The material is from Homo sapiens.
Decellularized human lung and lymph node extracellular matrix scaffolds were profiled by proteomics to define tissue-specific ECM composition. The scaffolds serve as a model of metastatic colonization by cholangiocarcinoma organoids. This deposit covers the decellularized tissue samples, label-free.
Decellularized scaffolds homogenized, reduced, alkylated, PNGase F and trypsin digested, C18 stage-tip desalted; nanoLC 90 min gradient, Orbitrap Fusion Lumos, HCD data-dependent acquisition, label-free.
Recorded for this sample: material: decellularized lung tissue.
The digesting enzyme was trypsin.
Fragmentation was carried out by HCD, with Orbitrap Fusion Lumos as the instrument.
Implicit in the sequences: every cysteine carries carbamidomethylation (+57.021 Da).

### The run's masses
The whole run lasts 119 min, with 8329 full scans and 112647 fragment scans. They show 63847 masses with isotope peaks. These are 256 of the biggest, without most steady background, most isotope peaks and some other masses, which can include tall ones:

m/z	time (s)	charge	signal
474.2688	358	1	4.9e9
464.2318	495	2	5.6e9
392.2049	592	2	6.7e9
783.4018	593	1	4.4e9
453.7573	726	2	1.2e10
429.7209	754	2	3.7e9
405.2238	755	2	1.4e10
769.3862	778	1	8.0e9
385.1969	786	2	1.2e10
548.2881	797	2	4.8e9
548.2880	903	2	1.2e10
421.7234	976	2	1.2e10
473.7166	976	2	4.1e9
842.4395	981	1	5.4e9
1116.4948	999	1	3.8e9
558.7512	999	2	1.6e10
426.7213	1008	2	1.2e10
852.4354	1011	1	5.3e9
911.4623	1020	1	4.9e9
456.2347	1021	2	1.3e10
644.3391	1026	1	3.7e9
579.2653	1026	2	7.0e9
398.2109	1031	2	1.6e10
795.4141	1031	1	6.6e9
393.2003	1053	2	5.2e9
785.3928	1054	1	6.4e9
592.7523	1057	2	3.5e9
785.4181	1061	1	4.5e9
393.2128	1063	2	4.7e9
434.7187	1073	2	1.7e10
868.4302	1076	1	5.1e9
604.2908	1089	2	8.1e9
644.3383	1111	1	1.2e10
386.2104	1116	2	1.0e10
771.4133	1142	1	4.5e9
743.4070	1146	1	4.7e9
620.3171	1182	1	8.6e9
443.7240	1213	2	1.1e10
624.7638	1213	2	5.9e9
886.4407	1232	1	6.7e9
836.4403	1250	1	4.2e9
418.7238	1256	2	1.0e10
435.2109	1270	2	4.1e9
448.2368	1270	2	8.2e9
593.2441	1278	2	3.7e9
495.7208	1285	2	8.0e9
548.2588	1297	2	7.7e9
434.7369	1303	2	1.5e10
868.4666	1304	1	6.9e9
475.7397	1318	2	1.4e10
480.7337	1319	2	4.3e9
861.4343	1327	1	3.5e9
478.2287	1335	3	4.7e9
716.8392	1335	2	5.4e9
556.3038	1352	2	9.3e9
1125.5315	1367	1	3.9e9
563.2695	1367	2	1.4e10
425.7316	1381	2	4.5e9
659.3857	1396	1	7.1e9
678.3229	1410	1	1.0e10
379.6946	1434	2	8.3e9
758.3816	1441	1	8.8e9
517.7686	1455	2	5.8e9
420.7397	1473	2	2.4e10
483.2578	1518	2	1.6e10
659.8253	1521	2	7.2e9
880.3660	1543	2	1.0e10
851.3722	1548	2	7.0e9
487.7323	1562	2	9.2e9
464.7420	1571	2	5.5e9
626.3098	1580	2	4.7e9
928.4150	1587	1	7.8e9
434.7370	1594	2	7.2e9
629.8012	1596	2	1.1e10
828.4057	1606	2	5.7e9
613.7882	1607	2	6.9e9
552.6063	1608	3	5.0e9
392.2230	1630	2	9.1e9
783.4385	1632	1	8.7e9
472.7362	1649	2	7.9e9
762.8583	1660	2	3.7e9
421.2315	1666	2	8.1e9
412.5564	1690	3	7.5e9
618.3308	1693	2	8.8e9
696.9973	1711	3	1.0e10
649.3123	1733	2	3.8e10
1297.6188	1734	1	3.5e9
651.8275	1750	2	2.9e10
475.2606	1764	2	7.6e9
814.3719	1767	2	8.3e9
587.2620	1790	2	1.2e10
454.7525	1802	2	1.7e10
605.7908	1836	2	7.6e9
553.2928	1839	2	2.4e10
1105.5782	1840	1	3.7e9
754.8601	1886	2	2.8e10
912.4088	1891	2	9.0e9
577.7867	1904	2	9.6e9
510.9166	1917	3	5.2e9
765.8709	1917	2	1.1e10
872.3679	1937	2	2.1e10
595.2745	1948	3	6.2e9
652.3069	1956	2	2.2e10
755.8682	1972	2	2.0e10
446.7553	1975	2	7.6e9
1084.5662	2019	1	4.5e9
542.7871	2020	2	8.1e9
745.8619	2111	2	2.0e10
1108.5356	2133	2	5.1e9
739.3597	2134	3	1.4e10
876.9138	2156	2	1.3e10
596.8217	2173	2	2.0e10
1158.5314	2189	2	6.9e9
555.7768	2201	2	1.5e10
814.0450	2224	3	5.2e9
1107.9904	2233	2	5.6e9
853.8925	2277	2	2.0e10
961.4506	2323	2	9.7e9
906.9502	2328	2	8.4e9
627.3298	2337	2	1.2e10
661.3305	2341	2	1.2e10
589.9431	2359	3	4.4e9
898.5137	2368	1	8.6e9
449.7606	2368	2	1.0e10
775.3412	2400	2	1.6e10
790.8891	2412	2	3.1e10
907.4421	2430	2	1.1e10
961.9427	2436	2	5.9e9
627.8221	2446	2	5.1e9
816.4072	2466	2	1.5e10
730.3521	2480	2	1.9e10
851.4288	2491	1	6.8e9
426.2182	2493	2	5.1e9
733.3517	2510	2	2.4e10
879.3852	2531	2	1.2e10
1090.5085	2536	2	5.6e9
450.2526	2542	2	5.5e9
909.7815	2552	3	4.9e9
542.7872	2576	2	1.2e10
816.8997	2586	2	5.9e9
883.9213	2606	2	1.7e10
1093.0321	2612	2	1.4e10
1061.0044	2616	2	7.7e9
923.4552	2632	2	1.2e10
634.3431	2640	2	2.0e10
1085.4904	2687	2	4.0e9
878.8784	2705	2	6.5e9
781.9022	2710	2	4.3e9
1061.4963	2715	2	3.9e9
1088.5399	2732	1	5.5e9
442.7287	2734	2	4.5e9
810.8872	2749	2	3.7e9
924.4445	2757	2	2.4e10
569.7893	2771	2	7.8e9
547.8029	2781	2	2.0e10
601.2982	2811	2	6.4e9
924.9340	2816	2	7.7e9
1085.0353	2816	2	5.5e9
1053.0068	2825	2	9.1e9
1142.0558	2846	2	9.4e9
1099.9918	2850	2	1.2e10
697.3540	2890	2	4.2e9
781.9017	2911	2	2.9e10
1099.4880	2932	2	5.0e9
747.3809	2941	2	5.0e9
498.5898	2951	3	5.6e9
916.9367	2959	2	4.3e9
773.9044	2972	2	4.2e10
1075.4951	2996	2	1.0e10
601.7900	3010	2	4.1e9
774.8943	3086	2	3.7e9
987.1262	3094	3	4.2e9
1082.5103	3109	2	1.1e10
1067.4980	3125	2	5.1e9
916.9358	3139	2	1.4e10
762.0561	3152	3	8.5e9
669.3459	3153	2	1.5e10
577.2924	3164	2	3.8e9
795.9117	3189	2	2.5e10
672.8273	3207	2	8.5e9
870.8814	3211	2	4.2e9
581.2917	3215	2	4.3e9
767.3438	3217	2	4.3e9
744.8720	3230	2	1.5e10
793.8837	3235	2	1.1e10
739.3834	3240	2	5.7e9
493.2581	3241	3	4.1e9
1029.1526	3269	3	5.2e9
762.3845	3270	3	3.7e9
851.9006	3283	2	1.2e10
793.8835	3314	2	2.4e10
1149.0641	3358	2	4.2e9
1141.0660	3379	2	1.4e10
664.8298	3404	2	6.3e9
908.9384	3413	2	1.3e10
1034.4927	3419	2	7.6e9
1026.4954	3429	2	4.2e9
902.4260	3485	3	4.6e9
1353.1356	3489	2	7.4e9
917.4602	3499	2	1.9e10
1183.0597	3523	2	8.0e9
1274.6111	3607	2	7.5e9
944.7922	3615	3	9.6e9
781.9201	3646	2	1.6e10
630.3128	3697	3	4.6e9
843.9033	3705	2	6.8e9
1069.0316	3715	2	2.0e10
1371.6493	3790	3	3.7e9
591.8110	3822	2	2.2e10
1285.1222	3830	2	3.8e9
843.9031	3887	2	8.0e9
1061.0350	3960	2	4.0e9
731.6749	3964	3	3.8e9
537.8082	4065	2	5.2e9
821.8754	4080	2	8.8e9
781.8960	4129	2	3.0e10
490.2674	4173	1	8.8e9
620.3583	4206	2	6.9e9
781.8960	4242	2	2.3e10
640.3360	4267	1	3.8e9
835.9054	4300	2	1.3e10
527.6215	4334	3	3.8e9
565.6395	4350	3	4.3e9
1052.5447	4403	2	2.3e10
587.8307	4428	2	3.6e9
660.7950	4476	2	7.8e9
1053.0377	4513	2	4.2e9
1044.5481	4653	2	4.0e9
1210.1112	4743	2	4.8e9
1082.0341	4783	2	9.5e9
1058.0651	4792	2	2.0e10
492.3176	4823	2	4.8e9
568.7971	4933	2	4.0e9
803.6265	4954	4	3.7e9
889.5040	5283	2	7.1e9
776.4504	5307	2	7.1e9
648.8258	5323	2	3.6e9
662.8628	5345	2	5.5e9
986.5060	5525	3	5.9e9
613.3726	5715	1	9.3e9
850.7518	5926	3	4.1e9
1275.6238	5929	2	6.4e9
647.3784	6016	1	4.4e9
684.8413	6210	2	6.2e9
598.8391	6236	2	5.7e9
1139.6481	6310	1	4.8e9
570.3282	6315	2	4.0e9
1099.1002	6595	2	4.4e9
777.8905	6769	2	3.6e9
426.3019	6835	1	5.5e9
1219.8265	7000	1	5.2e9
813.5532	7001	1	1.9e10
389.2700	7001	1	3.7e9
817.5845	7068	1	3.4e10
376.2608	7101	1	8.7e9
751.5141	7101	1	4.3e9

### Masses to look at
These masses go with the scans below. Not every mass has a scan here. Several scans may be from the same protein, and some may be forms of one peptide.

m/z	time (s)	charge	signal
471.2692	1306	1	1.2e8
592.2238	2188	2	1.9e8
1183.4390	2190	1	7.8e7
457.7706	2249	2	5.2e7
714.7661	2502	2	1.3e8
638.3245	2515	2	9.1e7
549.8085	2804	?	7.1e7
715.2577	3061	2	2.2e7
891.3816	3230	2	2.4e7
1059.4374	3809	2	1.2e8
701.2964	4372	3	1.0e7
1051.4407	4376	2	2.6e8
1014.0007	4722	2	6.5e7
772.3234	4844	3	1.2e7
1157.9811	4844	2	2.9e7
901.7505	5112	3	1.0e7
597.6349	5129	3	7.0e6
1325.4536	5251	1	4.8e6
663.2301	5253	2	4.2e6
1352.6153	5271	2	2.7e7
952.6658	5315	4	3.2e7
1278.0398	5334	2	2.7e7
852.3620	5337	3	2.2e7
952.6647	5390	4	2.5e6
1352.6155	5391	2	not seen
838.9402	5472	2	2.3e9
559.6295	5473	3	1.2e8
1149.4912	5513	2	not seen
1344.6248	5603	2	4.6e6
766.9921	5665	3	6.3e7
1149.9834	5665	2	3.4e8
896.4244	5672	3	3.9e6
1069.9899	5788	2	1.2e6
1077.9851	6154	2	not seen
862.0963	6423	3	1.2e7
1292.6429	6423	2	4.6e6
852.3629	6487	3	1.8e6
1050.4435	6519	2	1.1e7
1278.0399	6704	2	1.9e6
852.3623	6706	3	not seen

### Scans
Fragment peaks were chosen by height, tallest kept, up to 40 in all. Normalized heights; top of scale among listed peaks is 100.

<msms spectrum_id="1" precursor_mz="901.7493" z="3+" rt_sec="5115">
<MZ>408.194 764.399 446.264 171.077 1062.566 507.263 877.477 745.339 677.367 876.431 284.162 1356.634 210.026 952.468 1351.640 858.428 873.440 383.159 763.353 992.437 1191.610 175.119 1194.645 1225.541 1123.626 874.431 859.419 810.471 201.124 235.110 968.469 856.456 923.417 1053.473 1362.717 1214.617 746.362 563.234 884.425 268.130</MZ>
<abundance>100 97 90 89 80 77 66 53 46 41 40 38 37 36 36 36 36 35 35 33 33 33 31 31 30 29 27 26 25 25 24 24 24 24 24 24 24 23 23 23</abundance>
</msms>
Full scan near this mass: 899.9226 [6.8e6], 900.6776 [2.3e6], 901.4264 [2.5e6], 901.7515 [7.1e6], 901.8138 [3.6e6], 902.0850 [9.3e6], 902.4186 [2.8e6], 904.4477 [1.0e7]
Best match: TGPCFTVISNQM(ox)CQ(deam)GQLSGIVCTK 90%
From: Fibrillin-1 (FBN1, P35555)
Ions assigned:
internal TV 201.124
y3 408.194
y4 507.263
b5 563.234
y6 677.367
b7-H2O 745.339
b7 763.353
y7 764.399
b8-H2O 858.428
b8 876.431
y8 877.477
y10 1062.566
y11 1191.610
y12 1351.640

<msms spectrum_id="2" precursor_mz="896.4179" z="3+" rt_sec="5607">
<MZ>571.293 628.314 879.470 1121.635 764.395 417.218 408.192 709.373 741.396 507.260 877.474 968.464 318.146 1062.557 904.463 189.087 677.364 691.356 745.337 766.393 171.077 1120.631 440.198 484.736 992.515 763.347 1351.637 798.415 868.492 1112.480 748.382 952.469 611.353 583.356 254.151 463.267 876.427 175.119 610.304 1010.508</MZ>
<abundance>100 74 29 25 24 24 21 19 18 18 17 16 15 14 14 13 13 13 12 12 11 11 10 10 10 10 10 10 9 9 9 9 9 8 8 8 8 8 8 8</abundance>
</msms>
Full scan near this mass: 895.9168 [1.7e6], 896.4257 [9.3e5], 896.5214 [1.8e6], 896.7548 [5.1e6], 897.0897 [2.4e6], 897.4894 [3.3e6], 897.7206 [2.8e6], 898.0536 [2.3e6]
Against scan 1, the neutral mass is about 15.99 Da lighter. Shared peaks include that scan's b8, y3, y4, y6, y7, y8, y10 and y12.
Best match: TGPCFTVISNQMCQ(deam)GQLSGIVCTK 60% or TGPCFTVISN(deam)QMCQGQLSGIVCTK 20% or TGPCFTVISNQ(deam)MCQGQLSGIVCTK 5%
The fragments leave the site open.
From: Fibrillin-1 (FBN1, P35555)
Ions assigned, taking the likeliest candidate:
y3 408.192
y4 507.260
y6 677.364
b7-H2O 745.337
b7 763.347
y7 764.395
b8 876.427
y8 877.474
y10 1062.557
y12 1351.637

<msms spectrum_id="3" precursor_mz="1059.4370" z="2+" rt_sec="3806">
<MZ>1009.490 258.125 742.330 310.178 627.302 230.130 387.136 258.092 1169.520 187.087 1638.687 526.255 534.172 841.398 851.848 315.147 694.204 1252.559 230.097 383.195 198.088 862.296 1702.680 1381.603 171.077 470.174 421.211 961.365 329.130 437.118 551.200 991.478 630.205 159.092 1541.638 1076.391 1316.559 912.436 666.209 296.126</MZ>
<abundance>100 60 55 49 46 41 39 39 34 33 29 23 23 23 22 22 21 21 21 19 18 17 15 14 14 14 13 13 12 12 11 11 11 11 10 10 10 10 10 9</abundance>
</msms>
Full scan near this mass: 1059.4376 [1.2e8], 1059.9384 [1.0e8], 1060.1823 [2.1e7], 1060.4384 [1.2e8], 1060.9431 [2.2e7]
Best match: AWGTPCEM(ox)CPAVN(deam)TSEYK 98%
From: Fibrillin-1 (FBN1, P35555)
Ions assigned:
imm. W 159.092
internal PC-CO 230.097
a2 230.130
internal PC 258.092
b2 258.125
y2 310.178
b3 315.147
internal CPA 329.130
internal PAVN(deam) 383.195
internal PCE 387.136
y3-H2O 421.211
internal CEM(ox) 437.118
y4 526.255
internal PCEM(ox) 534.172
y5 627.302
internal PCEM(ox)C 694.204
y6 742.330
y7 841.398
y14++ 851.848
y8 912.436
y9-H2O 991.478
y9 1009.490
y10 1169.520
y11-CH4SO 1252.559
y11 1316.559
y12-CH4SO 1381.603
y13-CH4SO 1541.638
y14-CH4SO 1638.687
y14 1702.680

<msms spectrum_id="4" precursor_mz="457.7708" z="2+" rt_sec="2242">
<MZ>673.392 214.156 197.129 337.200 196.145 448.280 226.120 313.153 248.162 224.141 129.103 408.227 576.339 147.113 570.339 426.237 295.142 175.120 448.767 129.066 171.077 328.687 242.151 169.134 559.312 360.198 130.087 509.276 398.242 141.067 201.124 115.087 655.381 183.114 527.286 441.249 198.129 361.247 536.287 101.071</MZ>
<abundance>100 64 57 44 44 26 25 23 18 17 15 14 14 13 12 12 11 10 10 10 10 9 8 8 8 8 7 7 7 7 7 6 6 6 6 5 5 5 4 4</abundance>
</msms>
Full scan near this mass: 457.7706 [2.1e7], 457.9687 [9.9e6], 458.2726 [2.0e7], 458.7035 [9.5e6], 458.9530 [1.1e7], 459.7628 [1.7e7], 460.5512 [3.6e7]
Best match: QLPQSITK 99%
From: Fibrillin-1 (FBN1, P35555)
Ions assigned:
a1 101.071
y1-H2O 129.103
y1-NH3 130.087
y1 147.113
internal SI-H2O 183.114
internal SI 201.124
a2 214.156
b2-H2O 224.141
internal PQ 226.120
b2 242.151
y2 248.162
internal PQS-H2O 295.142
internal PQS 313.153
y6-NH3++ 328.687
y6++ 337.200
y3 361.247
internal LPQS 426.237
y4 448.280
p-H2O++ 448.767
internal PQSIT 527.286
b5-H2O 536.287
y5-NH3 559.312
y5 576.339
y6-H2O 655.381
y6 673.392

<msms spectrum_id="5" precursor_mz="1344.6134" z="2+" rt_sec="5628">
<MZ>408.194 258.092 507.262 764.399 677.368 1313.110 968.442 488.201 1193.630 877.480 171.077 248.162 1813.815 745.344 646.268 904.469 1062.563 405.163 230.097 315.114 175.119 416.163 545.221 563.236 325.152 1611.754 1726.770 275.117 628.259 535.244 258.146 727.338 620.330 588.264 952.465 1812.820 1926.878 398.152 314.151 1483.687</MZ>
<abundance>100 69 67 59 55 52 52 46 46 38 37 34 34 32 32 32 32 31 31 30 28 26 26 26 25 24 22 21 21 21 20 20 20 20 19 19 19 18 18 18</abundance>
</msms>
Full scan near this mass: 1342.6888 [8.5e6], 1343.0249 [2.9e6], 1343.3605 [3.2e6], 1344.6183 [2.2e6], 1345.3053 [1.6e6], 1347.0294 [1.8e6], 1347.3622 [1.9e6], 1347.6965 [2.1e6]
Best match: TGPCFTVISN(deam)QMCQ(deam)GQLSGIVCTK 35% or TGPCFTVISN(deam)Q(deam)MCQGQLSGIVCTK 30% or TGPCFTVISNQ(deam)MCQ(deam)GQLSGIVCTK 10%
The fragments leave the site open.
From: Fibrillin-1 (FBN1, P35555), if the peptide is right
Ions assigned, taking the likeliest candidate:
internal PC-CO 230.097
y2 248.162
internal PC 258.092
internal LSG 258.146
internal GPC 315.114
b4-H2O 398.152
internal PCF 405.163
y3 408.194
b4 416.163
y4 507.262
b5-H2O 545.221
b5 563.236
b6-H2O 646.268
y6 677.368
b7-H2O 745.344
y7 764.399
y8 877.480
y10 1062.563
y16 1812.820
y16 isotope 1813.815

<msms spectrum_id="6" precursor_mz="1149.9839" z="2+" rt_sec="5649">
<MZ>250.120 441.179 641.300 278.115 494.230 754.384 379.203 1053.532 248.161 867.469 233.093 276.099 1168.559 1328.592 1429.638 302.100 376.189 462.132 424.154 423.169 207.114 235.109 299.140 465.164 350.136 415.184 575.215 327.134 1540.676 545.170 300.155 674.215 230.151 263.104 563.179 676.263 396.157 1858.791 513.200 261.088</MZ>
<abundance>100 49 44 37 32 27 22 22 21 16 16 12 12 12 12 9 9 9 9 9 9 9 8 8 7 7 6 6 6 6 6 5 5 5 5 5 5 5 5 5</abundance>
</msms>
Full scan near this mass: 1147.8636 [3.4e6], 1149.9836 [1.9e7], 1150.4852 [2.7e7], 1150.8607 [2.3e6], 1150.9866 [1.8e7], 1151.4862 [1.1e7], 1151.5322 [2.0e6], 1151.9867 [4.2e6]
Best match: NYYADN(deam)QTCDGELLFN(deam)MTK 60% or NYYADNQ(deam)TCDGELLFN(deam)MTK 15%
The fragments leave the site open.
From: Fibrillin-1 (FBN1, P35555), if the peptide is right
Ions assigned, taking the likeliest candidate:
internal YA-CO 207.114
y2-H2O 230.151
internal YA 235.109
y2 248.161
a2 250.120
b2-NH3 261.088
internal FN(deam) 263.104
b2 278.115
internal YY-CO 299.140
internal GEL 300.155
internal ADN(deam) 302.100
internal YY 327.134
internal YAD 350.136
internal LFN(deam) 376.189
y3 379.203
internal DGEL 415.184
b3-H2O 423.169
b3-NH3 424.154
b3 441.179
internal CDGE 462.132
internal YADN(deam) 465.164
y4 494.230
internal YYAD 513.200
y5 641.300
y6 754.384
y7 867.469
y9 1053.532
y10 1168.559
y11 1328.592
y12 1429.638
y13-NH3 1540.676
y16 1858.791

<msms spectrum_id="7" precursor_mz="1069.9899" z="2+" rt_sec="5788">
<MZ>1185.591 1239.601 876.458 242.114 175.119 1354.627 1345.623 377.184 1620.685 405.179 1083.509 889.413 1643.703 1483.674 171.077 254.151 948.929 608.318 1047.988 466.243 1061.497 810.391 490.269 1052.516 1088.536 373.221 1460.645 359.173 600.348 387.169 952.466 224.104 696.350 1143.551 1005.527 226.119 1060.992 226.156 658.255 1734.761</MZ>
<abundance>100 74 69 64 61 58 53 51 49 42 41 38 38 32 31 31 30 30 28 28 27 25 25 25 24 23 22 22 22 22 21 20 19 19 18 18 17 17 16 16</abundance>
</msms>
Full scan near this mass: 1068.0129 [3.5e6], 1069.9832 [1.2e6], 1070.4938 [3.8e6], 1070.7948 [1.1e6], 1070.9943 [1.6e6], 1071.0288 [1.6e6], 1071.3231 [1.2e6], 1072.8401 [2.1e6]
Best match: EIPGVCEN(deam)GVCINMVGSFR 99%
From: Fibrillin-1 (FBN1, P35555)
Ions assigned:
y1 175.119
internal PGV 254.151
internal INM 359.173
y4 466.243
internal PGVCEN(deam) 658.255
y6 696.350
y7 810.391
y17++ 948.929
p-H2O++ 1060.992
p-H2O++ isotope 1061.497
y9 1083.509
y11 1239.601
y12 1354.627
y13 1483.674
y14 1643.703

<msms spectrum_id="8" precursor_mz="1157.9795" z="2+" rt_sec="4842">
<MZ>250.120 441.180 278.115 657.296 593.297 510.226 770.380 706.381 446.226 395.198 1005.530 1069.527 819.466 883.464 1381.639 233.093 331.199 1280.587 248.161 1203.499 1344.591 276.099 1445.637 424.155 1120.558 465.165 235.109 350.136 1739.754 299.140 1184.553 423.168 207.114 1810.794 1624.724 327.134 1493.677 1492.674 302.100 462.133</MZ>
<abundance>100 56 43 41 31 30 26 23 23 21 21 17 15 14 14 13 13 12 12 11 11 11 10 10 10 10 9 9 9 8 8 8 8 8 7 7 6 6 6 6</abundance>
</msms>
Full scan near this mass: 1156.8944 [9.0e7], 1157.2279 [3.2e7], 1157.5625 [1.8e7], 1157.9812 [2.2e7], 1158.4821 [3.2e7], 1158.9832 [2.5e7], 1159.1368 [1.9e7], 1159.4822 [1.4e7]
Best match: NYYADN(deam)QTCDGELLFN(deam)M(ox)TK 75% or NYYADNQ(deam)TCDGELLFN(deam)M(ox)TK 20%
The fragments leave the site open.
From: Fibrillin-1 (FBN1, P35555)
Ions assigned, taking the likeliest candidate:
internal YA-CO 207.114
internal YA 235.109
y2 248.161
a2 250.120
b2 278.115
internal YY-CO 299.140
internal ADN(deam) 302.100
internal YY 327.134
y3-CH4SO 331.199
internal YAD 350.136
y3 395.198
b3-H2O 423.168
b3-NH3 424.155
b3 441.180
y4-CH4SO 446.226
internal CDGE 462.133
internal YADN(deam) 465.165
y4 510.226
y5-CH4SO 593.297
y5 657.296
y6-CH4SO 706.381
y6 770.380
y7-CH4SO 819.466
y7 883.464
y9-CH4SO 1005.530
y9 1069.527
y10-CH4SO 1120.558
y10 1184.553
y11-CH4SO 1280.587
y11 1344.591
y12-CH4SO 1381.639
y12 1445.637
y14-CH4SO 1624.724
y15-CH4SO 1739.754
y16-CH4SO 1810.794

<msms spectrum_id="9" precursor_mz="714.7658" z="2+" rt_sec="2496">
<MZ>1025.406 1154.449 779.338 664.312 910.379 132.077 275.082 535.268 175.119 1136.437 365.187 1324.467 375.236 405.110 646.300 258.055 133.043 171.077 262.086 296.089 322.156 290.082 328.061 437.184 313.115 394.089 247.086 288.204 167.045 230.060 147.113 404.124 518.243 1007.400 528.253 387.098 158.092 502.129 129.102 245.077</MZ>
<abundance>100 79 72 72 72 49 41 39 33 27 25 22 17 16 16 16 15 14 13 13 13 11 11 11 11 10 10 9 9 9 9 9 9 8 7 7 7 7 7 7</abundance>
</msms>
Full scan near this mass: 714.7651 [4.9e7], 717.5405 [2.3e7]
Best match: NCEDMDECSIR 99%
From: Fibrillin-1 (FBN1, P35555)
Ions assigned:
imm. C(cam) 133.043
y1-NH3 158.092
y1 175.119
internal ED 245.077
a2 247.086
b2-NH3 258.055
internal CE-CO 262.086
b2 275.082
y2 288.204
internal CE 290.082
y3 375.236
b3-NH3 387.098
b3 404.124
internal CED 405.110
b4-NH3 502.129
y4-NH3 518.243
y4 535.268
y5-H2O 646.300
y5 664.312
y6 779.338
y7 910.379
y8-H2O 1007.400
y8 1025.406
y9-H2O 1136.437
y9 1154.449

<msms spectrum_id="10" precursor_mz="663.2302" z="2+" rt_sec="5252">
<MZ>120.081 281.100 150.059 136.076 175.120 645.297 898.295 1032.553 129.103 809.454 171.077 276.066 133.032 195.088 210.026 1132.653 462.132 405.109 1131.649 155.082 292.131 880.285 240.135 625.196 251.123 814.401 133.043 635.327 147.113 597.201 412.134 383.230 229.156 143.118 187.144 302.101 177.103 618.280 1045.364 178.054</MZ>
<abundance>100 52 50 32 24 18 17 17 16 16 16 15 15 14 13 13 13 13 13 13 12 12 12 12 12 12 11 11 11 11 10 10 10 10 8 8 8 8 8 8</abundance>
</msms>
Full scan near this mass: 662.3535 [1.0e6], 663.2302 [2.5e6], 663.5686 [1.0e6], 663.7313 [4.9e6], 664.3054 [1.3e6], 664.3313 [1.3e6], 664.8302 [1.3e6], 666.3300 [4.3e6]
Best match: CDEGYESGFMM 99%
From: Fibrillin-1 (FBN1, P35555)
Ions assigned:
imm. F 120.081
a1 133.043
imm. Y 136.076
y1 150.059
b2 276.066
y2 281.100
internal SGF 292.131
internal DEG 302.101
b3 405.109
b4 462.132
a5 597.201
b5 625.196
b8-H2O 880.285
b8 898.295
b9 1045.364

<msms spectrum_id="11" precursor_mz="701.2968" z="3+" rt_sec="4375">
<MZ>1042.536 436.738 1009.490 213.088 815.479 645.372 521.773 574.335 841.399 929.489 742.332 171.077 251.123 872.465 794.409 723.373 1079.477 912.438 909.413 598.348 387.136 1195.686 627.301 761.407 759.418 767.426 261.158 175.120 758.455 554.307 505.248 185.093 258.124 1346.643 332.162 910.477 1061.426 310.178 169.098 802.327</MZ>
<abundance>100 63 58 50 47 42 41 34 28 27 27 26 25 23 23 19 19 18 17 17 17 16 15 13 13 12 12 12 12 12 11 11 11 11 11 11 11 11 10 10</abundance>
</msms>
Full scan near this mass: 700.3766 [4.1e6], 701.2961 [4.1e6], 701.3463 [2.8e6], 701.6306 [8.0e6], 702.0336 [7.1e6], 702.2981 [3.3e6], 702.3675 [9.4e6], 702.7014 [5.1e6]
Compared with scan 3, the neutral mass is about 15.99 Da lighter. Shared peaks include that scan's b2, y2, y5, y6, y7, y8 and y9.
Best match: AWGTPCEMCPAVN(deam)TSEYK 90%
From: Fibrillin-1 (FBN1, P35555)
Ions assigned:
b2 258.124
y2 310.178
y9++ 505.248
y5 627.301
y6 742.332
b7 802.327
y7 841.399
y8 912.438
y9 1009.490

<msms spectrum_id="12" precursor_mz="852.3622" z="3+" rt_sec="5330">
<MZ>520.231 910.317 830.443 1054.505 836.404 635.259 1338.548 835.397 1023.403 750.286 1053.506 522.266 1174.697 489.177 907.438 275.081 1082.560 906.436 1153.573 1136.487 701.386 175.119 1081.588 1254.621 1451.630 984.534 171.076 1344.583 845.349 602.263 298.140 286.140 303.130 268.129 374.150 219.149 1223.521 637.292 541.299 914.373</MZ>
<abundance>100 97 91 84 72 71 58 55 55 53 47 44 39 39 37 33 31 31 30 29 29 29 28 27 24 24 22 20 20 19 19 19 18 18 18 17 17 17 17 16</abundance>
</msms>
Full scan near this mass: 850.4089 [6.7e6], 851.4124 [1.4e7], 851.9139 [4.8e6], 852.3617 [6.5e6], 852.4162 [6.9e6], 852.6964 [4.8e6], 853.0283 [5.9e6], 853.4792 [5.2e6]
Best match: NCVDINECVLN(deam)SLLCDN(deam)GQCR 99%
From: Fibrillin-1 (FBN1, P35555)
Ions assigned:
y1 175.119
b2 275.081
b3 374.150
b4 489.177
y4 520.231
b5 602.263
y5 635.259
y6 750.286
b7 845.349
y7 910.317
y8 1023.403
y9 1136.487
y10 1223.521
y11 1338.548
y12 1451.630

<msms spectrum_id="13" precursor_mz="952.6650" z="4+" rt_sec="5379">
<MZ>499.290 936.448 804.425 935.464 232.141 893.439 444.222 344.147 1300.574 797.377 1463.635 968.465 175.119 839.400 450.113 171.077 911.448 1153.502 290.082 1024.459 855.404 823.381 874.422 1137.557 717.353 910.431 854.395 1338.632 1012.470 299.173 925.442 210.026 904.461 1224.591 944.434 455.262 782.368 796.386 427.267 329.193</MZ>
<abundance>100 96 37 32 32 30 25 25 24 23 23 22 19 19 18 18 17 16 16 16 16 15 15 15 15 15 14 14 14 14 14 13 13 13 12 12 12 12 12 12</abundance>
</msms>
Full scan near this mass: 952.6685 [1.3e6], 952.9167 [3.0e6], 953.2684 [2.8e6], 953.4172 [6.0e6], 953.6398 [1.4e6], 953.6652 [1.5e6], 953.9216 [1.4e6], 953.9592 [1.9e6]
Best match: CECPPGHQLSPN(deam)ISACIDINECELSAHLCPN(deam)GR 35% or CECPPGHQLSPNISACIDIN(deam)ECELSAHLCPN(deam)GR 35% or CECPPGHQ(deam)LSPNISACIDINECELSAHLCPN(deam)GR 10%
The fragments leave the site open.
From: Fibrillin-1 (FBN1, P35555), if the peptide is right
Ions assigned, taking the likeliest candidate:
y1 175.119
y2 232.141
b2 290.082
y4 444.222
b3 450.113
y7 854.395
y7 isotope 855.404
y8 925.442
y9 1012.470

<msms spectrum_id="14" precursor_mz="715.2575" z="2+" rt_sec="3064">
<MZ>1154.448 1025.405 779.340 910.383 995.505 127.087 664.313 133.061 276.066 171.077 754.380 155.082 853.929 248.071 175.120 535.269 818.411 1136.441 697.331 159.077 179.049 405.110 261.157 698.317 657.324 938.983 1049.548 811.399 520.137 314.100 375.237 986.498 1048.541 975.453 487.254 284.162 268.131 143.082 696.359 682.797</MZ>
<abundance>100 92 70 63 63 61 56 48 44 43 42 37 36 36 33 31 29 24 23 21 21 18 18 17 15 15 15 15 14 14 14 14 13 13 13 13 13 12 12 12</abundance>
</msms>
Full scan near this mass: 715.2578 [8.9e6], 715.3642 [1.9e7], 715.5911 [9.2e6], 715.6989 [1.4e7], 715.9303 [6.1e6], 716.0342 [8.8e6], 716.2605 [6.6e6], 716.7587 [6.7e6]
Compared with scan 9, the neutral mass is about 0.98 Da heavier. The peaks in common include that scan's y1, y3, y4, y5, y6, y7, y8 and y9. Moved by the same mass: that scan's b2 to 276.066, b3 to 405.110.
Best match: N(deam)CEDMDECSIR 99%
From: Fibrillin-1 (FBN1, P35555)
Ions assigned:
y1 175.120
a2 248.071
b2 276.066
y3 375.237
b3 405.110
b4 520.137
y4 535.269
y5 664.313
y6 779.340
y7 910.383
y8 1025.405
y9-H2O 1136.441
y9 1154.448

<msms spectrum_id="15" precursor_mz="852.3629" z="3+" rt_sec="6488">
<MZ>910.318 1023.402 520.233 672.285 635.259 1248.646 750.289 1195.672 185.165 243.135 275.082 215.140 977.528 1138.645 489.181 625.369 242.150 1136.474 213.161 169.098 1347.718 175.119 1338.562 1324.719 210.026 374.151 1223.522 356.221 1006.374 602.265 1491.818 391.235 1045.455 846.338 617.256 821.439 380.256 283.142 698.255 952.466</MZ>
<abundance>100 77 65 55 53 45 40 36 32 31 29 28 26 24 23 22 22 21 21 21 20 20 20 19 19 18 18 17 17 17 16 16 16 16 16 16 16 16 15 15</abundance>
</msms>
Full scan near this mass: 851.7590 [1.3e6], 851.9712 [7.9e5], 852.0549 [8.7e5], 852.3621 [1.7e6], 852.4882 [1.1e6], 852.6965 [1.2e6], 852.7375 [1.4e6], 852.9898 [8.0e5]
The same precursor as scan 12, but 19 min later. A modification may sit on another residue here, which would move the fragments between the two sites. The peaks in common include scan 12's b5, y1, y4, y5, y6, y7, y8 and y10.
Best match: NCVDIN(deam)ECVLNSLLCDN(deam)GQCR 65% or NCVDINECVLN(deam)SLLCDN(deam)GQCR 30%
The fragments leave the site open.
From: Fibrillin-1 (FBN1, P35555)
Ions assigned, taking the likeliest candidate:
y1 175.119
internal VL-CO 185.165
internal VL 213.161
b2 275.082
b3 374.151
b4 489.181
y4 520.233
b5 602.265
y5 635.259
y6 750.289
b7 846.338
y7 910.318
b8 1006.374
y8 1023.402
y10 1223.522

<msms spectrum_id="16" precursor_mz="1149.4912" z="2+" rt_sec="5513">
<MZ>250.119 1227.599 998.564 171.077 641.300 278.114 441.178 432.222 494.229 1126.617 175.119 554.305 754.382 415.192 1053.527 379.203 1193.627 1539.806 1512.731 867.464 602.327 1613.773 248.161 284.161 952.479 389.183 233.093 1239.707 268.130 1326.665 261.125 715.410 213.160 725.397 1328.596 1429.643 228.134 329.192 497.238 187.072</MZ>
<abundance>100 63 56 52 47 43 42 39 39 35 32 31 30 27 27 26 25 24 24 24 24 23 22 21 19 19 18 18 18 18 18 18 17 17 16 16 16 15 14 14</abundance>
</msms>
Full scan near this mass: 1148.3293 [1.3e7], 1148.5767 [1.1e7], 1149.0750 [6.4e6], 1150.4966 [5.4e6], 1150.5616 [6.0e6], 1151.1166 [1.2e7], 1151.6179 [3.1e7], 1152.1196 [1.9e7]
Best match: NYYADNQTCDGELLFN(deam)MTK 99%
From: Fibrillin-1 (FBN1, P35555)
Ions assigned:
y2 248.161
a2 250.119
b2 278.114
y3 379.203
b3 441.178
y4 494.229
y5 641.300
y6 754.382
y7 867.464
y9 1053.527
y11 1328.596
y12 1429.643

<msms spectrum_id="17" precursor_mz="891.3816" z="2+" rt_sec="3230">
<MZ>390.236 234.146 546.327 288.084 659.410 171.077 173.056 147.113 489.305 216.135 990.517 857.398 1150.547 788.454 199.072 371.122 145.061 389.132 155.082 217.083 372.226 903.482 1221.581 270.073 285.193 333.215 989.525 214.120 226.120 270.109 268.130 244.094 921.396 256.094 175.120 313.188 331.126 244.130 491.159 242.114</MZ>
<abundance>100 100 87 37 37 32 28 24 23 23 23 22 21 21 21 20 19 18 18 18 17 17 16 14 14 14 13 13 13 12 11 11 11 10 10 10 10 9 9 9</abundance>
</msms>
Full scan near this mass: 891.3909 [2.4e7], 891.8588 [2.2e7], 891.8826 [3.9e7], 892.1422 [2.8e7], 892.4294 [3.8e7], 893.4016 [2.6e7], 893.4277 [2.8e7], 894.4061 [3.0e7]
Best match: GDN(deam)GDTACSN(deam)EIGVGVSK 98%
From: Fibrillin-1 (FBN1, P35555)
Ions assigned:
a2 145.061
y1 147.113
b2 173.056
internal DT-H2O 199.072
internal GVG 214.120
y2-H2O 216.135
internal DT 217.083
internal GVS-H2O 226.120
y2 234.146
internal GVS 244.130
b3-H2O 270.073
b3 288.084
internal GVGV 313.188
y3 333.215
y4-H2O 372.226
internal N(deam)GDT 389.132
y4 390.236
y5 489.305
y6 546.327
y7 659.410
y8 788.454
y9 903.482
y10 990.517
y11 1150.547
y12 1221.581

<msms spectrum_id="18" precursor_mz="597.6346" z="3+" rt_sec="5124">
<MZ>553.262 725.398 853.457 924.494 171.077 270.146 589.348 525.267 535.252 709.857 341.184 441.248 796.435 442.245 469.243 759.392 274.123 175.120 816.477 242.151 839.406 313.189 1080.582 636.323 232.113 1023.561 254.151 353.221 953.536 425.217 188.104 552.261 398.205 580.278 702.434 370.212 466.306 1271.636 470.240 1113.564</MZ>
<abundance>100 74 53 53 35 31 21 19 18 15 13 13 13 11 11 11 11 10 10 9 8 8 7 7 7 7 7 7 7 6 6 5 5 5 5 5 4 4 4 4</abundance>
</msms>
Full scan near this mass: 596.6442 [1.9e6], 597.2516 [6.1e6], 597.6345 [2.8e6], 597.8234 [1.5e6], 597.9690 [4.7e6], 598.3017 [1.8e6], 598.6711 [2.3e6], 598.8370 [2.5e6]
Best match: ICVFGTCHNLPGLFR 99%
From: Fibrillin-1 (FBN1, P35555)
Ions assigned:
y1 175.120
b2 274.123
y5 589.348
y11++ 636.323
y6 702.434
y12++ 709.857
y13++ 759.392
y7 816.477
y14++ 839.406
y8 953.536
y9 1113.564
y11 1271.636

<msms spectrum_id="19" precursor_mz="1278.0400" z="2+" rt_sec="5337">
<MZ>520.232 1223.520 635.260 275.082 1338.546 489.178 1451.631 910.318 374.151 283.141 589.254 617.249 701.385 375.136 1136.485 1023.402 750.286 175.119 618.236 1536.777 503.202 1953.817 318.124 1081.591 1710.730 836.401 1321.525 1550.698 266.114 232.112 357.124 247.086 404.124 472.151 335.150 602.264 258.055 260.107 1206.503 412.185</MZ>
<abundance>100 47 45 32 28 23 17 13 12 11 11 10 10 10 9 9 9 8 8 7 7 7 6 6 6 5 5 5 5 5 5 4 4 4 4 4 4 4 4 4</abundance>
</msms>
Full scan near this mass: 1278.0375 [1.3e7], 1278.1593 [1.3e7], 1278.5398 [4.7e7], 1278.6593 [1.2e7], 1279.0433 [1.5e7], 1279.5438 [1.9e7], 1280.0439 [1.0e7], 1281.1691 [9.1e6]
Same neutral mass as scan 12, at another charge and at about the same time. The peaks in common include that scan's y5, y6, y7, y8, y9, y10, y11 and y12.
Best match: NCVDINECVLN(deam)SLLCDN(deam)GQCR 99%
From: Fibrillin-1 (FBN1, P35555)
Ions assigned:
y1 175.119
internal CV-CO 232.112
a2 247.086
b2-NH3 258.055
internal CV 260.107
b2 275.082
y2-NH3 318.124
y2 335.150
b3-NH3 357.124
b3 374.151
internal CVD 375.136
internal NEC 404.124
b4-NH3 472.151
b4 489.178
y4-NH3 503.202
y4 520.232
b5 602.264
y5-NH3 618.236
y5 635.260
y6 750.286
y7 910.318
y8 1023.402
y9 1136.485
y10-NH3 1206.503
y10 1223.520
y11-NH3 1321.525
y11 1338.546
y12 1451.631
y13 1550.698
y14 1710.730
y16 1953.817

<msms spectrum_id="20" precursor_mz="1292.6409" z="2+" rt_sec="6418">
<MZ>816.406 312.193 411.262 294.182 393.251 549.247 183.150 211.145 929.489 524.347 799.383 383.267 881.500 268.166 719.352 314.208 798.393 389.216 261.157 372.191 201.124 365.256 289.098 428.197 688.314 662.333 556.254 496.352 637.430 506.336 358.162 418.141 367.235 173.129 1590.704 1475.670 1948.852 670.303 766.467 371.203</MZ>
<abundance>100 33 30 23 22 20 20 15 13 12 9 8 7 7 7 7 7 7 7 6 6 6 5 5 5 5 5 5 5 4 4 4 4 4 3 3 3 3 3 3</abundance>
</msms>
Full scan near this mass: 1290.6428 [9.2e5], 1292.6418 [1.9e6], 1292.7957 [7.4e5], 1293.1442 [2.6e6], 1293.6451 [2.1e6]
Best match: PITVILEDIDECQELPGLCQGGK 99%
From: Fibrillin-1 (FBN1, P35555)
Ions assigned:
internal TV-CO 173.129
a2 183.150
internal TV 201.124
b2 211.145
y3 261.157
internal LPG 268.166
internal CQ 289.098
b3-H2O 294.182
b3 312.193
internal ITV 314.208
internal LED 358.162
y4-H2O 371.203
y4-NH3 372.191
a4 383.267
y4 389.216
b4-H2O 393.251
b4 411.262
internal ECQ 418.141
internal PGLC 428.197
a5 496.352
b5-H2O 506.336
b5 524.347
y5 549.247
internal PGLCQ 556.254
b6 637.430
y6 662.333
y7 719.352
b7 766.467
y8-NH3 799.383
y8 816.406
b8 881.500
y9 929.489
y13 1475.670
y14 1590.704

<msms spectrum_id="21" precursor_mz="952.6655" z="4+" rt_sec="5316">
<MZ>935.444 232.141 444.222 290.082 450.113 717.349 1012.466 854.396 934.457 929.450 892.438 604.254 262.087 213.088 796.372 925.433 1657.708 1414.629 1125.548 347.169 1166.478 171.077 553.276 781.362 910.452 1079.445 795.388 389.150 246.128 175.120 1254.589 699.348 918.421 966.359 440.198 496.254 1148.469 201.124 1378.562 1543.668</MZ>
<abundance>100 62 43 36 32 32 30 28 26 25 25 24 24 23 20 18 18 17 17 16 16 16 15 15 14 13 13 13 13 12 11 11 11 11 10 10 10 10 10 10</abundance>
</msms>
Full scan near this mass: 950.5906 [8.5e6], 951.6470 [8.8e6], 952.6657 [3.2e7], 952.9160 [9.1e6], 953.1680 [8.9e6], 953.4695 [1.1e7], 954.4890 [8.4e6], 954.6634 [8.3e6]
Best match: CECPPGHQLSPN(deam)ISACIDINECELSAHLCPN(deam)GR 90%
From: Fibrillin-1 (FBN1, P35555)
Ions assigned:
y1 175.120
internal LS 201.124
internal PN(deam) 213.088
y2 232.141
a2 262.087
b2 290.082
y3 347.169
internal CID 389.150
y4 444.222
b3 450.113
y5 604.254
y7 854.396
y8 925.433
b8 966.359
y9 1012.466
b9 1079.445
y10 1125.548
b10-H2O 1148.469
b10 1166.478
y11 1254.589
b12 1378.562
y12 1414.629
y13 1543.668
y14 1657.708

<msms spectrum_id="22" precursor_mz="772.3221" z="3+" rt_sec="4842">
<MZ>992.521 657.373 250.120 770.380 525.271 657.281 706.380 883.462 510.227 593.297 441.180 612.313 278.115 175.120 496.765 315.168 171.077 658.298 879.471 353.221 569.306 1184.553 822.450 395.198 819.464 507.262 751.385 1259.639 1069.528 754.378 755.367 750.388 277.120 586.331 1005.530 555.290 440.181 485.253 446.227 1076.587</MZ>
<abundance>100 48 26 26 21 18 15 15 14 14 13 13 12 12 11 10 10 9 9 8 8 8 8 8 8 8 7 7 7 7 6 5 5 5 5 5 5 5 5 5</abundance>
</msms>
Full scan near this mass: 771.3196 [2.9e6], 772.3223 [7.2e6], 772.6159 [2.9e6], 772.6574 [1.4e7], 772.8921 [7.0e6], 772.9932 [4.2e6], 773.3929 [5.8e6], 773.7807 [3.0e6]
Best match: NYYADN(deam)QTCDGELLFN(deam)M(ox)TK 70% or NYYADNQ(deam)TCDGELLFN(deam)M(ox)TK 20%
The fragments leave the site open.
From: Fibrillin-1 (FBN1, P35555)
Ions assigned, taking the likeliest candidate:
a2 250.120
b2 278.115
y3 395.198
b3 441.180
y4-CH4SO 446.227
y4 510.227
y5-CH4SO 593.297
y6-CH4SO 706.380
y6 770.380
y7-CH4SO 819.464
y7 883.462
y9-CH4SO 1005.530
y9 1069.528
y10 1184.553

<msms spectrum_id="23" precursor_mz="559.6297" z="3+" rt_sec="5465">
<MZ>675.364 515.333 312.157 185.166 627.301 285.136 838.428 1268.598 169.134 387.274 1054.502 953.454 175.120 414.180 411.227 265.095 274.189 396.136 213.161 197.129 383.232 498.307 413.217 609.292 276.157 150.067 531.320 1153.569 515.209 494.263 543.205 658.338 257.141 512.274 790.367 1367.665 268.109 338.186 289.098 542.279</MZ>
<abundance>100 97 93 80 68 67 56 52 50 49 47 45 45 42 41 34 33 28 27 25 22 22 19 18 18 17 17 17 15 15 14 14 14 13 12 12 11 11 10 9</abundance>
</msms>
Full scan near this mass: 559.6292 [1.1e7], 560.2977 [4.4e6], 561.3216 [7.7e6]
Best match: VLPVN(deam)VTDYCQLVR 95%
From: Fibrillin-1 (FBN1, P35555)
Ions assigned:
internal PV-CO 169.134
y1 175.120
a2 185.166
internal PV 197.129
b2 213.161
y2 274.189
internal CQ 289.098
internal PVN(deam) 312.157
y5++ 338.186
y3 387.274
internal PVN(deam)V 411.227
y4-NH3 498.307
internal PVN(deam)VT 512.274
y4 515.333
internal PVN(deam)VTD 627.301
y5-NH3 658.338
y5 675.364
y6 838.428
y7 953.454
y8 1054.502
y9 1153.569
y10 1268.598
y11 1367.665

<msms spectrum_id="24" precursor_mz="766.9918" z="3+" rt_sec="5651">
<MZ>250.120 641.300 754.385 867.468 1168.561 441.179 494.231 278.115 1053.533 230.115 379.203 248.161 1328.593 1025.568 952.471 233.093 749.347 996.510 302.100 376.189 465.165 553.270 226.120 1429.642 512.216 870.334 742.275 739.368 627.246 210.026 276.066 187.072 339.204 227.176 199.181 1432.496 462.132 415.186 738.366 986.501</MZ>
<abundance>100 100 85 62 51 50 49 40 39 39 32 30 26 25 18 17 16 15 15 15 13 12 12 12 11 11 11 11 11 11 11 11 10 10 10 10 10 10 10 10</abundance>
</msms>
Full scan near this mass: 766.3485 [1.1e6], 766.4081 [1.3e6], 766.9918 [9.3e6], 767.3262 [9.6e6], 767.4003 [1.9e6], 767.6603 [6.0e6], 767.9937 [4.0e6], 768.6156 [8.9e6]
Against scan 16, the neutral mass is about 0.99 Da heavier. The peaks in common include that scan's y3, y4, y5, y6, y7, y9, y11 and y12.
Best match: NYYADN(deam)QTCDGELLFN(deam)MTK 95%
From: Fibrillin-1 (FBN1, P35555)
Ions assigned:
internal AD 187.072
internal LL-CO 199.181
internal LL 227.176
internal QT 230.115
y2 248.161
a2 250.120
internal CD 276.066
b2 278.115
internal ADN(deam) 302.100
internal LFN(deam) 376.189
y3 379.203
internal DGEL 415.186
b3 441.179
internal CDGE 462.132
internal YADN(deam) 465.165
y4 494.231
b4 512.216
b5 627.246
y5 641.300
b6 742.275
y6 754.385
y7 867.468
b7 870.334
y8 996.510
y9 1053.533
y10 1168.561
y11 1328.593
y12 1429.642
b12 1432.496

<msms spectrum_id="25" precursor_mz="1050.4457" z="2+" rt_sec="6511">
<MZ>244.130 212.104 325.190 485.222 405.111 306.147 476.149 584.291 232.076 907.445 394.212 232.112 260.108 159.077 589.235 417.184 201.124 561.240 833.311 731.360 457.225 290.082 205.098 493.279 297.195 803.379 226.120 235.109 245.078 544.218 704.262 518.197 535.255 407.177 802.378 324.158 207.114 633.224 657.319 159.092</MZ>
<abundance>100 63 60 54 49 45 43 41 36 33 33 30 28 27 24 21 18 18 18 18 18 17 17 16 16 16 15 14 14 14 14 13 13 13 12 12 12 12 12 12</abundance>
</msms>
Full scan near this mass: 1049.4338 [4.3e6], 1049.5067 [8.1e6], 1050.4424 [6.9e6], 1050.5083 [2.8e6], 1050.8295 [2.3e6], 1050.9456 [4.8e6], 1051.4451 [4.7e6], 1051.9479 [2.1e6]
Best match: ACEDIDECSLPNICVFGT 90%
From: Fibrillin-1 (FBN1, P35555)
Ions assigned:
y2-H2O 159.077
b2 232.076
y3-H2O 306.147
y3 324.158
internal LPN 325.190
internal CED 405.111
internal CVF 407.177
b4 476.149
internal PNIC 485.222
internal CEDI 518.197
a5 561.240
internal PNICV 584.291
b5 589.235
b6 704.262
internal PNICVF 731.360
b7 833.311
y8 907.445

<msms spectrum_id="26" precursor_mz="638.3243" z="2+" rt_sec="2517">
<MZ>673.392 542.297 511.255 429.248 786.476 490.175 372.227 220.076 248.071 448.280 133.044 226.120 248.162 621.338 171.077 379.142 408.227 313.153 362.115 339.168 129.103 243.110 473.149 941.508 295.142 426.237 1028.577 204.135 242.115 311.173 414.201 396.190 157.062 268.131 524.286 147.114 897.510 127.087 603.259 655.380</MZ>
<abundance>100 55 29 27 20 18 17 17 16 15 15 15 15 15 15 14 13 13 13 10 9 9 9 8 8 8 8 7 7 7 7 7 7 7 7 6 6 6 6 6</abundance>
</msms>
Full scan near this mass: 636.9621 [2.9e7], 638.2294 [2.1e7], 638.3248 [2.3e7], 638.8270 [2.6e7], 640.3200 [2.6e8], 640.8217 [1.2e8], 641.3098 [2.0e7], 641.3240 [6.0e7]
Against scan 4, the neutral mass is about 361.11 Da heavier. The peaks in common include scan 4's y1, y2, y4 and y6. Moved by the same mass: scan 4's b2 to 603.259 (b5 here).
Best match: CSNQLPQSITK 99%
From: Fibrillin-1 (FBN1, P35555)
Ions assigned:
y1-H2O 129.103
a1 133.044
y1 147.114
a2 220.076
internal PQ 226.120
internal NQ 243.110
b2 248.071
y2 248.162
internal PQS-H2O 295.142
internal PQS 313.153
b3 362.115
internal LPQS 426.237
y4 448.280
b4-NH3 473.149
b4 490.175
b5 603.259
y6-H2O 655.380
y6 673.392
y7 786.476
y8-NH3 897.510
y9 1028.577

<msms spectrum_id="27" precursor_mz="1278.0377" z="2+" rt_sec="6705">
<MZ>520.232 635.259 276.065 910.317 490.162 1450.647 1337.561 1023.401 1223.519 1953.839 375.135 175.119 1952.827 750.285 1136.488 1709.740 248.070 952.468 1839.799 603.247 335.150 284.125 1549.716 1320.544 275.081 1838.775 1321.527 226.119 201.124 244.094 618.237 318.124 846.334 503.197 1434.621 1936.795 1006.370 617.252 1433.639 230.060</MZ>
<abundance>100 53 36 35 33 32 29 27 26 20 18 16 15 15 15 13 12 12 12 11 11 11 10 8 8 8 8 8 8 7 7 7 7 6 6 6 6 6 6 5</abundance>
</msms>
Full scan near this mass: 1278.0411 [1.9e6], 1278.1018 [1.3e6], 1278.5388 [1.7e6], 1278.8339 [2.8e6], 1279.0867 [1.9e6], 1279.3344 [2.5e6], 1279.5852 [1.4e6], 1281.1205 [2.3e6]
Same neutral mass as scan 12, at another charge, but 23 min later. A modification may sit on another residue here, which would move the fragments between the two sites. Recurring here: scan 12's y1, y4, y5, y6, y7, y8, y9 and y10.
Best match: N(deam)CVDINECVLNSLLCDN(deam)GQCR 99%
From: Fibrillin-1 (FBN1, P35555)
Ions assigned:
y1 175.119
internal SL 201.124
internal NE 244.094
a2 248.070
b2 276.065
y2-NH3 318.124
y2 335.150
b3 375.135
b4 490.162
internal NECV 503.197
y4 520.232
b5 603.247
y5-NH3 618.237
y5 635.259
y6 750.285
b7 846.334
y7 910.317
b8 1006.370
y8 1023.401
y9 1136.488
y10 1223.519
y11-NH3 1320.544
y11 1337.561
y12 1450.647
y13 1549.716
y14 1709.740
y15 1838.775
y16 1952.827
y16 isotope 1953.839

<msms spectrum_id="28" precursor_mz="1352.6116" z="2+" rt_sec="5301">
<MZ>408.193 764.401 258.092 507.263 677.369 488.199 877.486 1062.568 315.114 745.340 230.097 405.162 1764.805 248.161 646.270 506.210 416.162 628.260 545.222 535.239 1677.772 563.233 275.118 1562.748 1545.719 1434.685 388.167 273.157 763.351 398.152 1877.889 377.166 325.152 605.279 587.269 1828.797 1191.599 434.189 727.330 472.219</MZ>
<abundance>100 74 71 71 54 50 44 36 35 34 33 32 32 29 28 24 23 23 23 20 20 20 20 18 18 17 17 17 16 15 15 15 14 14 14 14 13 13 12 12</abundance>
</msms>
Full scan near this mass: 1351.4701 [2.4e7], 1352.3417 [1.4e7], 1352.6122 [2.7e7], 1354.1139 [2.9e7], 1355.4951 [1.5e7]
Against scan 1, this peptide measures about 0.98 Da heavier. Recurring here: scan 1's b5, b7, y3, y4, y6, y7, y8 and y10.
Best match: TGPCFTVISN(deam)QM(ox)CQ(deam)GQLSGIVCTK 70% or TGPCFTVISNQ(deam)M(ox)CQ(deam)GQLSGIVCTK 20% or TGPCFTVISN(deam)Q(deam)M(ox)CQGQLSGIVCTK 10%
The fragments leave the site open.
From: Fibrillin-1 (FBN1, P35555)
Ions assigned, taking the likeliest candidate:
internal PC-CO 230.097
y2 248.161
internal PC 258.092
internal GPC 315.114
a4 388.167
b4-H2O 398.152
internal PCF 405.162
y3 408.193
b4 416.162
internal PCFT 506.210
y4 507.263
a5 535.239
b5-H2O 545.222
b5 563.233
internal PCFTV 605.279
b6-H2O 646.270
y6 677.369
b7-H2O 745.340
b7 763.351
y7 764.401
y8 877.486
y10 1062.568
y13-CH4SO 1434.685
y14-CH4SO 1562.748
y15-CH4SO 1677.772
y16-CH4SO 1764.805
y16 1828.797
y17-CH4SO 1877.889

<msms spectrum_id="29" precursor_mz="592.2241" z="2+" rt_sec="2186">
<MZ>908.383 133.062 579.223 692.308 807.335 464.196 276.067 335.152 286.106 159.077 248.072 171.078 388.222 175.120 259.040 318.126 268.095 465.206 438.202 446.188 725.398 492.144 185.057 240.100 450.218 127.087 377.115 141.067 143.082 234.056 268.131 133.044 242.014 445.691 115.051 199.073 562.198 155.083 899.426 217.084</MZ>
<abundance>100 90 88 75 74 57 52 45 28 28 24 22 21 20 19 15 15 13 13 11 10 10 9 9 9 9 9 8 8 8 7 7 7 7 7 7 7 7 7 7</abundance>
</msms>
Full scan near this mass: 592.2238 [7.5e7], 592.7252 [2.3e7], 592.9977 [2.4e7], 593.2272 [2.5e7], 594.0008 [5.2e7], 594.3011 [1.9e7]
Best match: N(deam)CTDIDECR 99%
From: Fibrillin-1 (FBN1, P35555) (or a close relative)
Ions assigned:
imm. C(cam) 133.044
y1 175.120
internal TD-H2O 199.073
internal TD 217.084
a2 248.072
b2-NH3 259.040
b2 276.067
y2-NH3 318.126
y2 335.152
b3 377.115
y7-H2O++ 445.691
y3-H2O 446.188
y3 464.196
b4 492.144
y4-NH3 562.198
y4 579.223
y5 692.308
y6 807.335
y7 908.383

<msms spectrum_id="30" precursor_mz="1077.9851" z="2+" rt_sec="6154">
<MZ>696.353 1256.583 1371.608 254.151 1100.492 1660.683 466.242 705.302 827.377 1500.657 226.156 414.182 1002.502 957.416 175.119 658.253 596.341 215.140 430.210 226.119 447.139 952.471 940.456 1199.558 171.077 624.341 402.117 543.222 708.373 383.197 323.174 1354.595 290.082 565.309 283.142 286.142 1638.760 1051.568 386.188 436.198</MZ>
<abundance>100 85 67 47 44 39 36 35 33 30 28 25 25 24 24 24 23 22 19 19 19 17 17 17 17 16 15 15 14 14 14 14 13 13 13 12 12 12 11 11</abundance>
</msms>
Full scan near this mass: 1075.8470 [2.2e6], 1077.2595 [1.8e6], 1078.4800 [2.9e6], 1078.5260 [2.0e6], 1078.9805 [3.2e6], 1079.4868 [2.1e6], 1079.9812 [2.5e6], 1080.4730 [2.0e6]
Best match: EIPGVCENGVCIN(deam)M(ox)VGSFR 90%
From: Fibrillin-1 (FBN1, P35555)
Ions assigned:
y1 175.119
a2 215.140
internal PGV 254.151
internal PGVC 414.182
internal GVCI 430.210
y4 466.242
internal PGVCE 543.222
y5 565.309
y7 827.377
y8 940.456
y9 1100.492
y10 1199.558
y11 1256.583

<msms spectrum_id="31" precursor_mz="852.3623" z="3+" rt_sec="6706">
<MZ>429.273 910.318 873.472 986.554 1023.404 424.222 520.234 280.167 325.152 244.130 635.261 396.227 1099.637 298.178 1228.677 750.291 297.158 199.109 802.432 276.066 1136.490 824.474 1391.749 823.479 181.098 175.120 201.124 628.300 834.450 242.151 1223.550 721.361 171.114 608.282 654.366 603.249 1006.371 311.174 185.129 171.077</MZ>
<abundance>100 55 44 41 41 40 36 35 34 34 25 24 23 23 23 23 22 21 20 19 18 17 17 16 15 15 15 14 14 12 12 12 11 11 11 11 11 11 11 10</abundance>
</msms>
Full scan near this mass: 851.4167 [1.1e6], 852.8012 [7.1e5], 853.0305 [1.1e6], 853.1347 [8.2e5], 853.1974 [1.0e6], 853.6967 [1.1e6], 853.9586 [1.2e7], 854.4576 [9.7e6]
The same precursor as scan 12, but 23 min later. A modification may sit on another residue here, which would move the fragments between the two sites. The peaks in common include that scan's y1, y4, y5, y6, y7, y8 and y9.
Best match: N(deam)CVDINECVLNSLLCDN(deam)GQCR 98%
From: Fibrillin-1 (FBN1, P35555)
Ions assigned:
y1 175.120
b2 276.066
y4 520.234
b5 603.249
y5 635.261
y6 750.291
y7 910.318
b8 1006.371
y8 1023.404
y9 1136.490

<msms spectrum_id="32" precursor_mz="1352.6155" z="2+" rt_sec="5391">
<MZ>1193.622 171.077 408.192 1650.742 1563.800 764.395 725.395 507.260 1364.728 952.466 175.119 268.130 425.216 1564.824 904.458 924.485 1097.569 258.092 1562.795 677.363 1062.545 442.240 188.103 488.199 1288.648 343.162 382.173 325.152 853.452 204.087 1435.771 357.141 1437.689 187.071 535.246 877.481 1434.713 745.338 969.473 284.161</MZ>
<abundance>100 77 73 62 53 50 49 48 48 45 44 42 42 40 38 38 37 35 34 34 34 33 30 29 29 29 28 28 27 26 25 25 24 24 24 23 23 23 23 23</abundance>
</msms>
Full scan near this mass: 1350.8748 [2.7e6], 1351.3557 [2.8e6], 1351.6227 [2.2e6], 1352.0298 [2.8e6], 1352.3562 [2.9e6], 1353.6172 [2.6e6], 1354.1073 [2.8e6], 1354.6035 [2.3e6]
Best match: TGPCFTVISN(deam)QM(ox)CQ(deam)GQLSGIVCTK 30% or TGPCFTVISN(deam)Q(deam)M(ox)CQGQLSGIVCTK 30% or TGPCFTVISN(deam)QM(ox)CQGQLSGIVCTK isolated at M+1 10% or TGPCFTVISNQ(deam)M(ox)CQ(deam)GQLSGIVCTK 10%
From: Fibrillin-1 (FBN1, P35555), if the peptide is right
Ions assigned, taking the likeliest candidate:
y3 408.192
y4 507.260
y6 677.363
b7-H2O 745.338
y7 764.395
y8 877.481
y10 1062.545

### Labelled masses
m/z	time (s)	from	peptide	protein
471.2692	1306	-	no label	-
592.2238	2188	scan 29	N(deam)CTDIDECR	FBN1 (or a close relative)
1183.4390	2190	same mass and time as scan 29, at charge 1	N(deam)CTDIDECR	FBN1 (or a close relative)
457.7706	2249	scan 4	QLPQSITK	FBN1
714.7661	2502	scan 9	NCEDMDECSIR	FBN1
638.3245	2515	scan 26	CSNQLPQSITK	FBN1
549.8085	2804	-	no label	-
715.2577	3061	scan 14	N(deam)CEDMDECSIR	FBN1
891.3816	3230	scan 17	GDN(deam)GDTACSN(deam)EIGVGVSK	FBN1
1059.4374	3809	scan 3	AWGTPCEM(ox)CPAVN(deam)TSEYK	FBN1
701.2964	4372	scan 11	AWGTPCEMCPAVN(deam)TSEYK	FBN1
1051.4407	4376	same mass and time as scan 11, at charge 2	AWGTPCEMCPAVN(deam)TSEYK	FBN1
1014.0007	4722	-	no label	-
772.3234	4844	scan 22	NYYADN(deam)QTCDGELLFN(deam)M(ox)TK (site uncertain)	FBN1
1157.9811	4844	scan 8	NYYADN(deam)QTCDGELLFN(deam)M(ox)TK (site uncertain)	FBN1
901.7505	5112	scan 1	TGPCFTVISNQM(ox)CQ(deam)GQLSGIVCTK	FBN1
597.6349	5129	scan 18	ICVFGTCHNLPGLFR	FBN1
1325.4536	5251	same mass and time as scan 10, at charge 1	CDEGYESGFMM	FBN1
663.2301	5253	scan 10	CDEGYESGFMM	FBN1
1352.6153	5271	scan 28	TGPCFTVISN(deam)QM(ox)CQ(deam)GQLSGIVCTK (site uncertain)	FBN1
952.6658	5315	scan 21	CECPPGHQLSPN(deam)ISACIDINECELSAHLCPN(deam)GR	FBN1
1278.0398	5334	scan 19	NCVDINECVLN(deam)SLLCDN(deam)GQCR	FBN1
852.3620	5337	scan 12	NCVDINECVLN(deam)SLLCDN(deam)GQCR	FBN1
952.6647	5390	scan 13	CECPPGHQLSPN(deam)ISACIDINECELSAHLCPN(deam)GR (only a guess)	FBN1, if the peptide is right
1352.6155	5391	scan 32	TGPCFTVISN(deam)QM(ox)CQ(deam)GQLSGIVCTK (only a guess)	FBN1, if the peptide is right
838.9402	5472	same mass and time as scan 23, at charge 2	VLPVN(deam)VTDYCQLVR	FBN1
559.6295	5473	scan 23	VLPVN(deam)VTDYCQLVR	FBN1
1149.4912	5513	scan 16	NYYADNQTCDGELLFN(deam)MTK	FBN1
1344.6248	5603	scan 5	TGPCFTVISN(deam)QMCQ(deam)GQLSGIVCTK (only a guess)	FBN1, if the peptide is right
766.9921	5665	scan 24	NYYADN(deam)QTCDGELLFN(deam)MTK	FBN1
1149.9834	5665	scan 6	NYYADN(deam)QTCDGELLFN(deam)MTK (uncertain)	FBN1, if the peptide is right
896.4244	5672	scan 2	TGPCFTVISNQMCQ(deam)GQLSGIVCTK (site uncertain)	FBN1
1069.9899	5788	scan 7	EIPGVCEN(deam)GVCINMVGSFR	FBN1
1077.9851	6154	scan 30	EIPGVCENGVCIN(deam)M(ox)VGSFR	FBN1
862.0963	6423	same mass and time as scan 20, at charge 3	PITVILEDIDECQELPGLCQGGK	FBN1
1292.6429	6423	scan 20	PITVILEDIDECQELPGLCQGGK	FBN1
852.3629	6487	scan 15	NCVDIN(deam)ECVLNSLLCDN(deam)GQCR (site uncertain)	FBN1
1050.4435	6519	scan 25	ACEDIDECSLPNICVFGT	FBN1
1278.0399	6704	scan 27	N(deam)CVDINECVLNSLLCDN(deam)GQCR	FBN1
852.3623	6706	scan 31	N(deam)CVDINECVLNSLLCDN(deam)GQCR	FBN1

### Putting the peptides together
- Scans 1, 2, 3, 4, 7, 8, 9, 10, 11, 12, 14, 15, 16, 17, 18, 19, 20, 21, 22, 23, 24, 25, 26, 27, 28, 29, 30 and 31: 16 peptides of Fibrillin-1 (FBN1, P35555). These scans cover residues 183-206, 345-355, 444-457, 569-579, 762-782, 1067-1075, 1097-1107, 1138-1170, 1443-1469, 1542-1559, 1569-1586, 1599-1621, 1698-1716 and 1772-1790 of its 2871 residues. 1 of the peptides could also come from a close relative. Scans 5, 6, 13 and 32 may belong here too.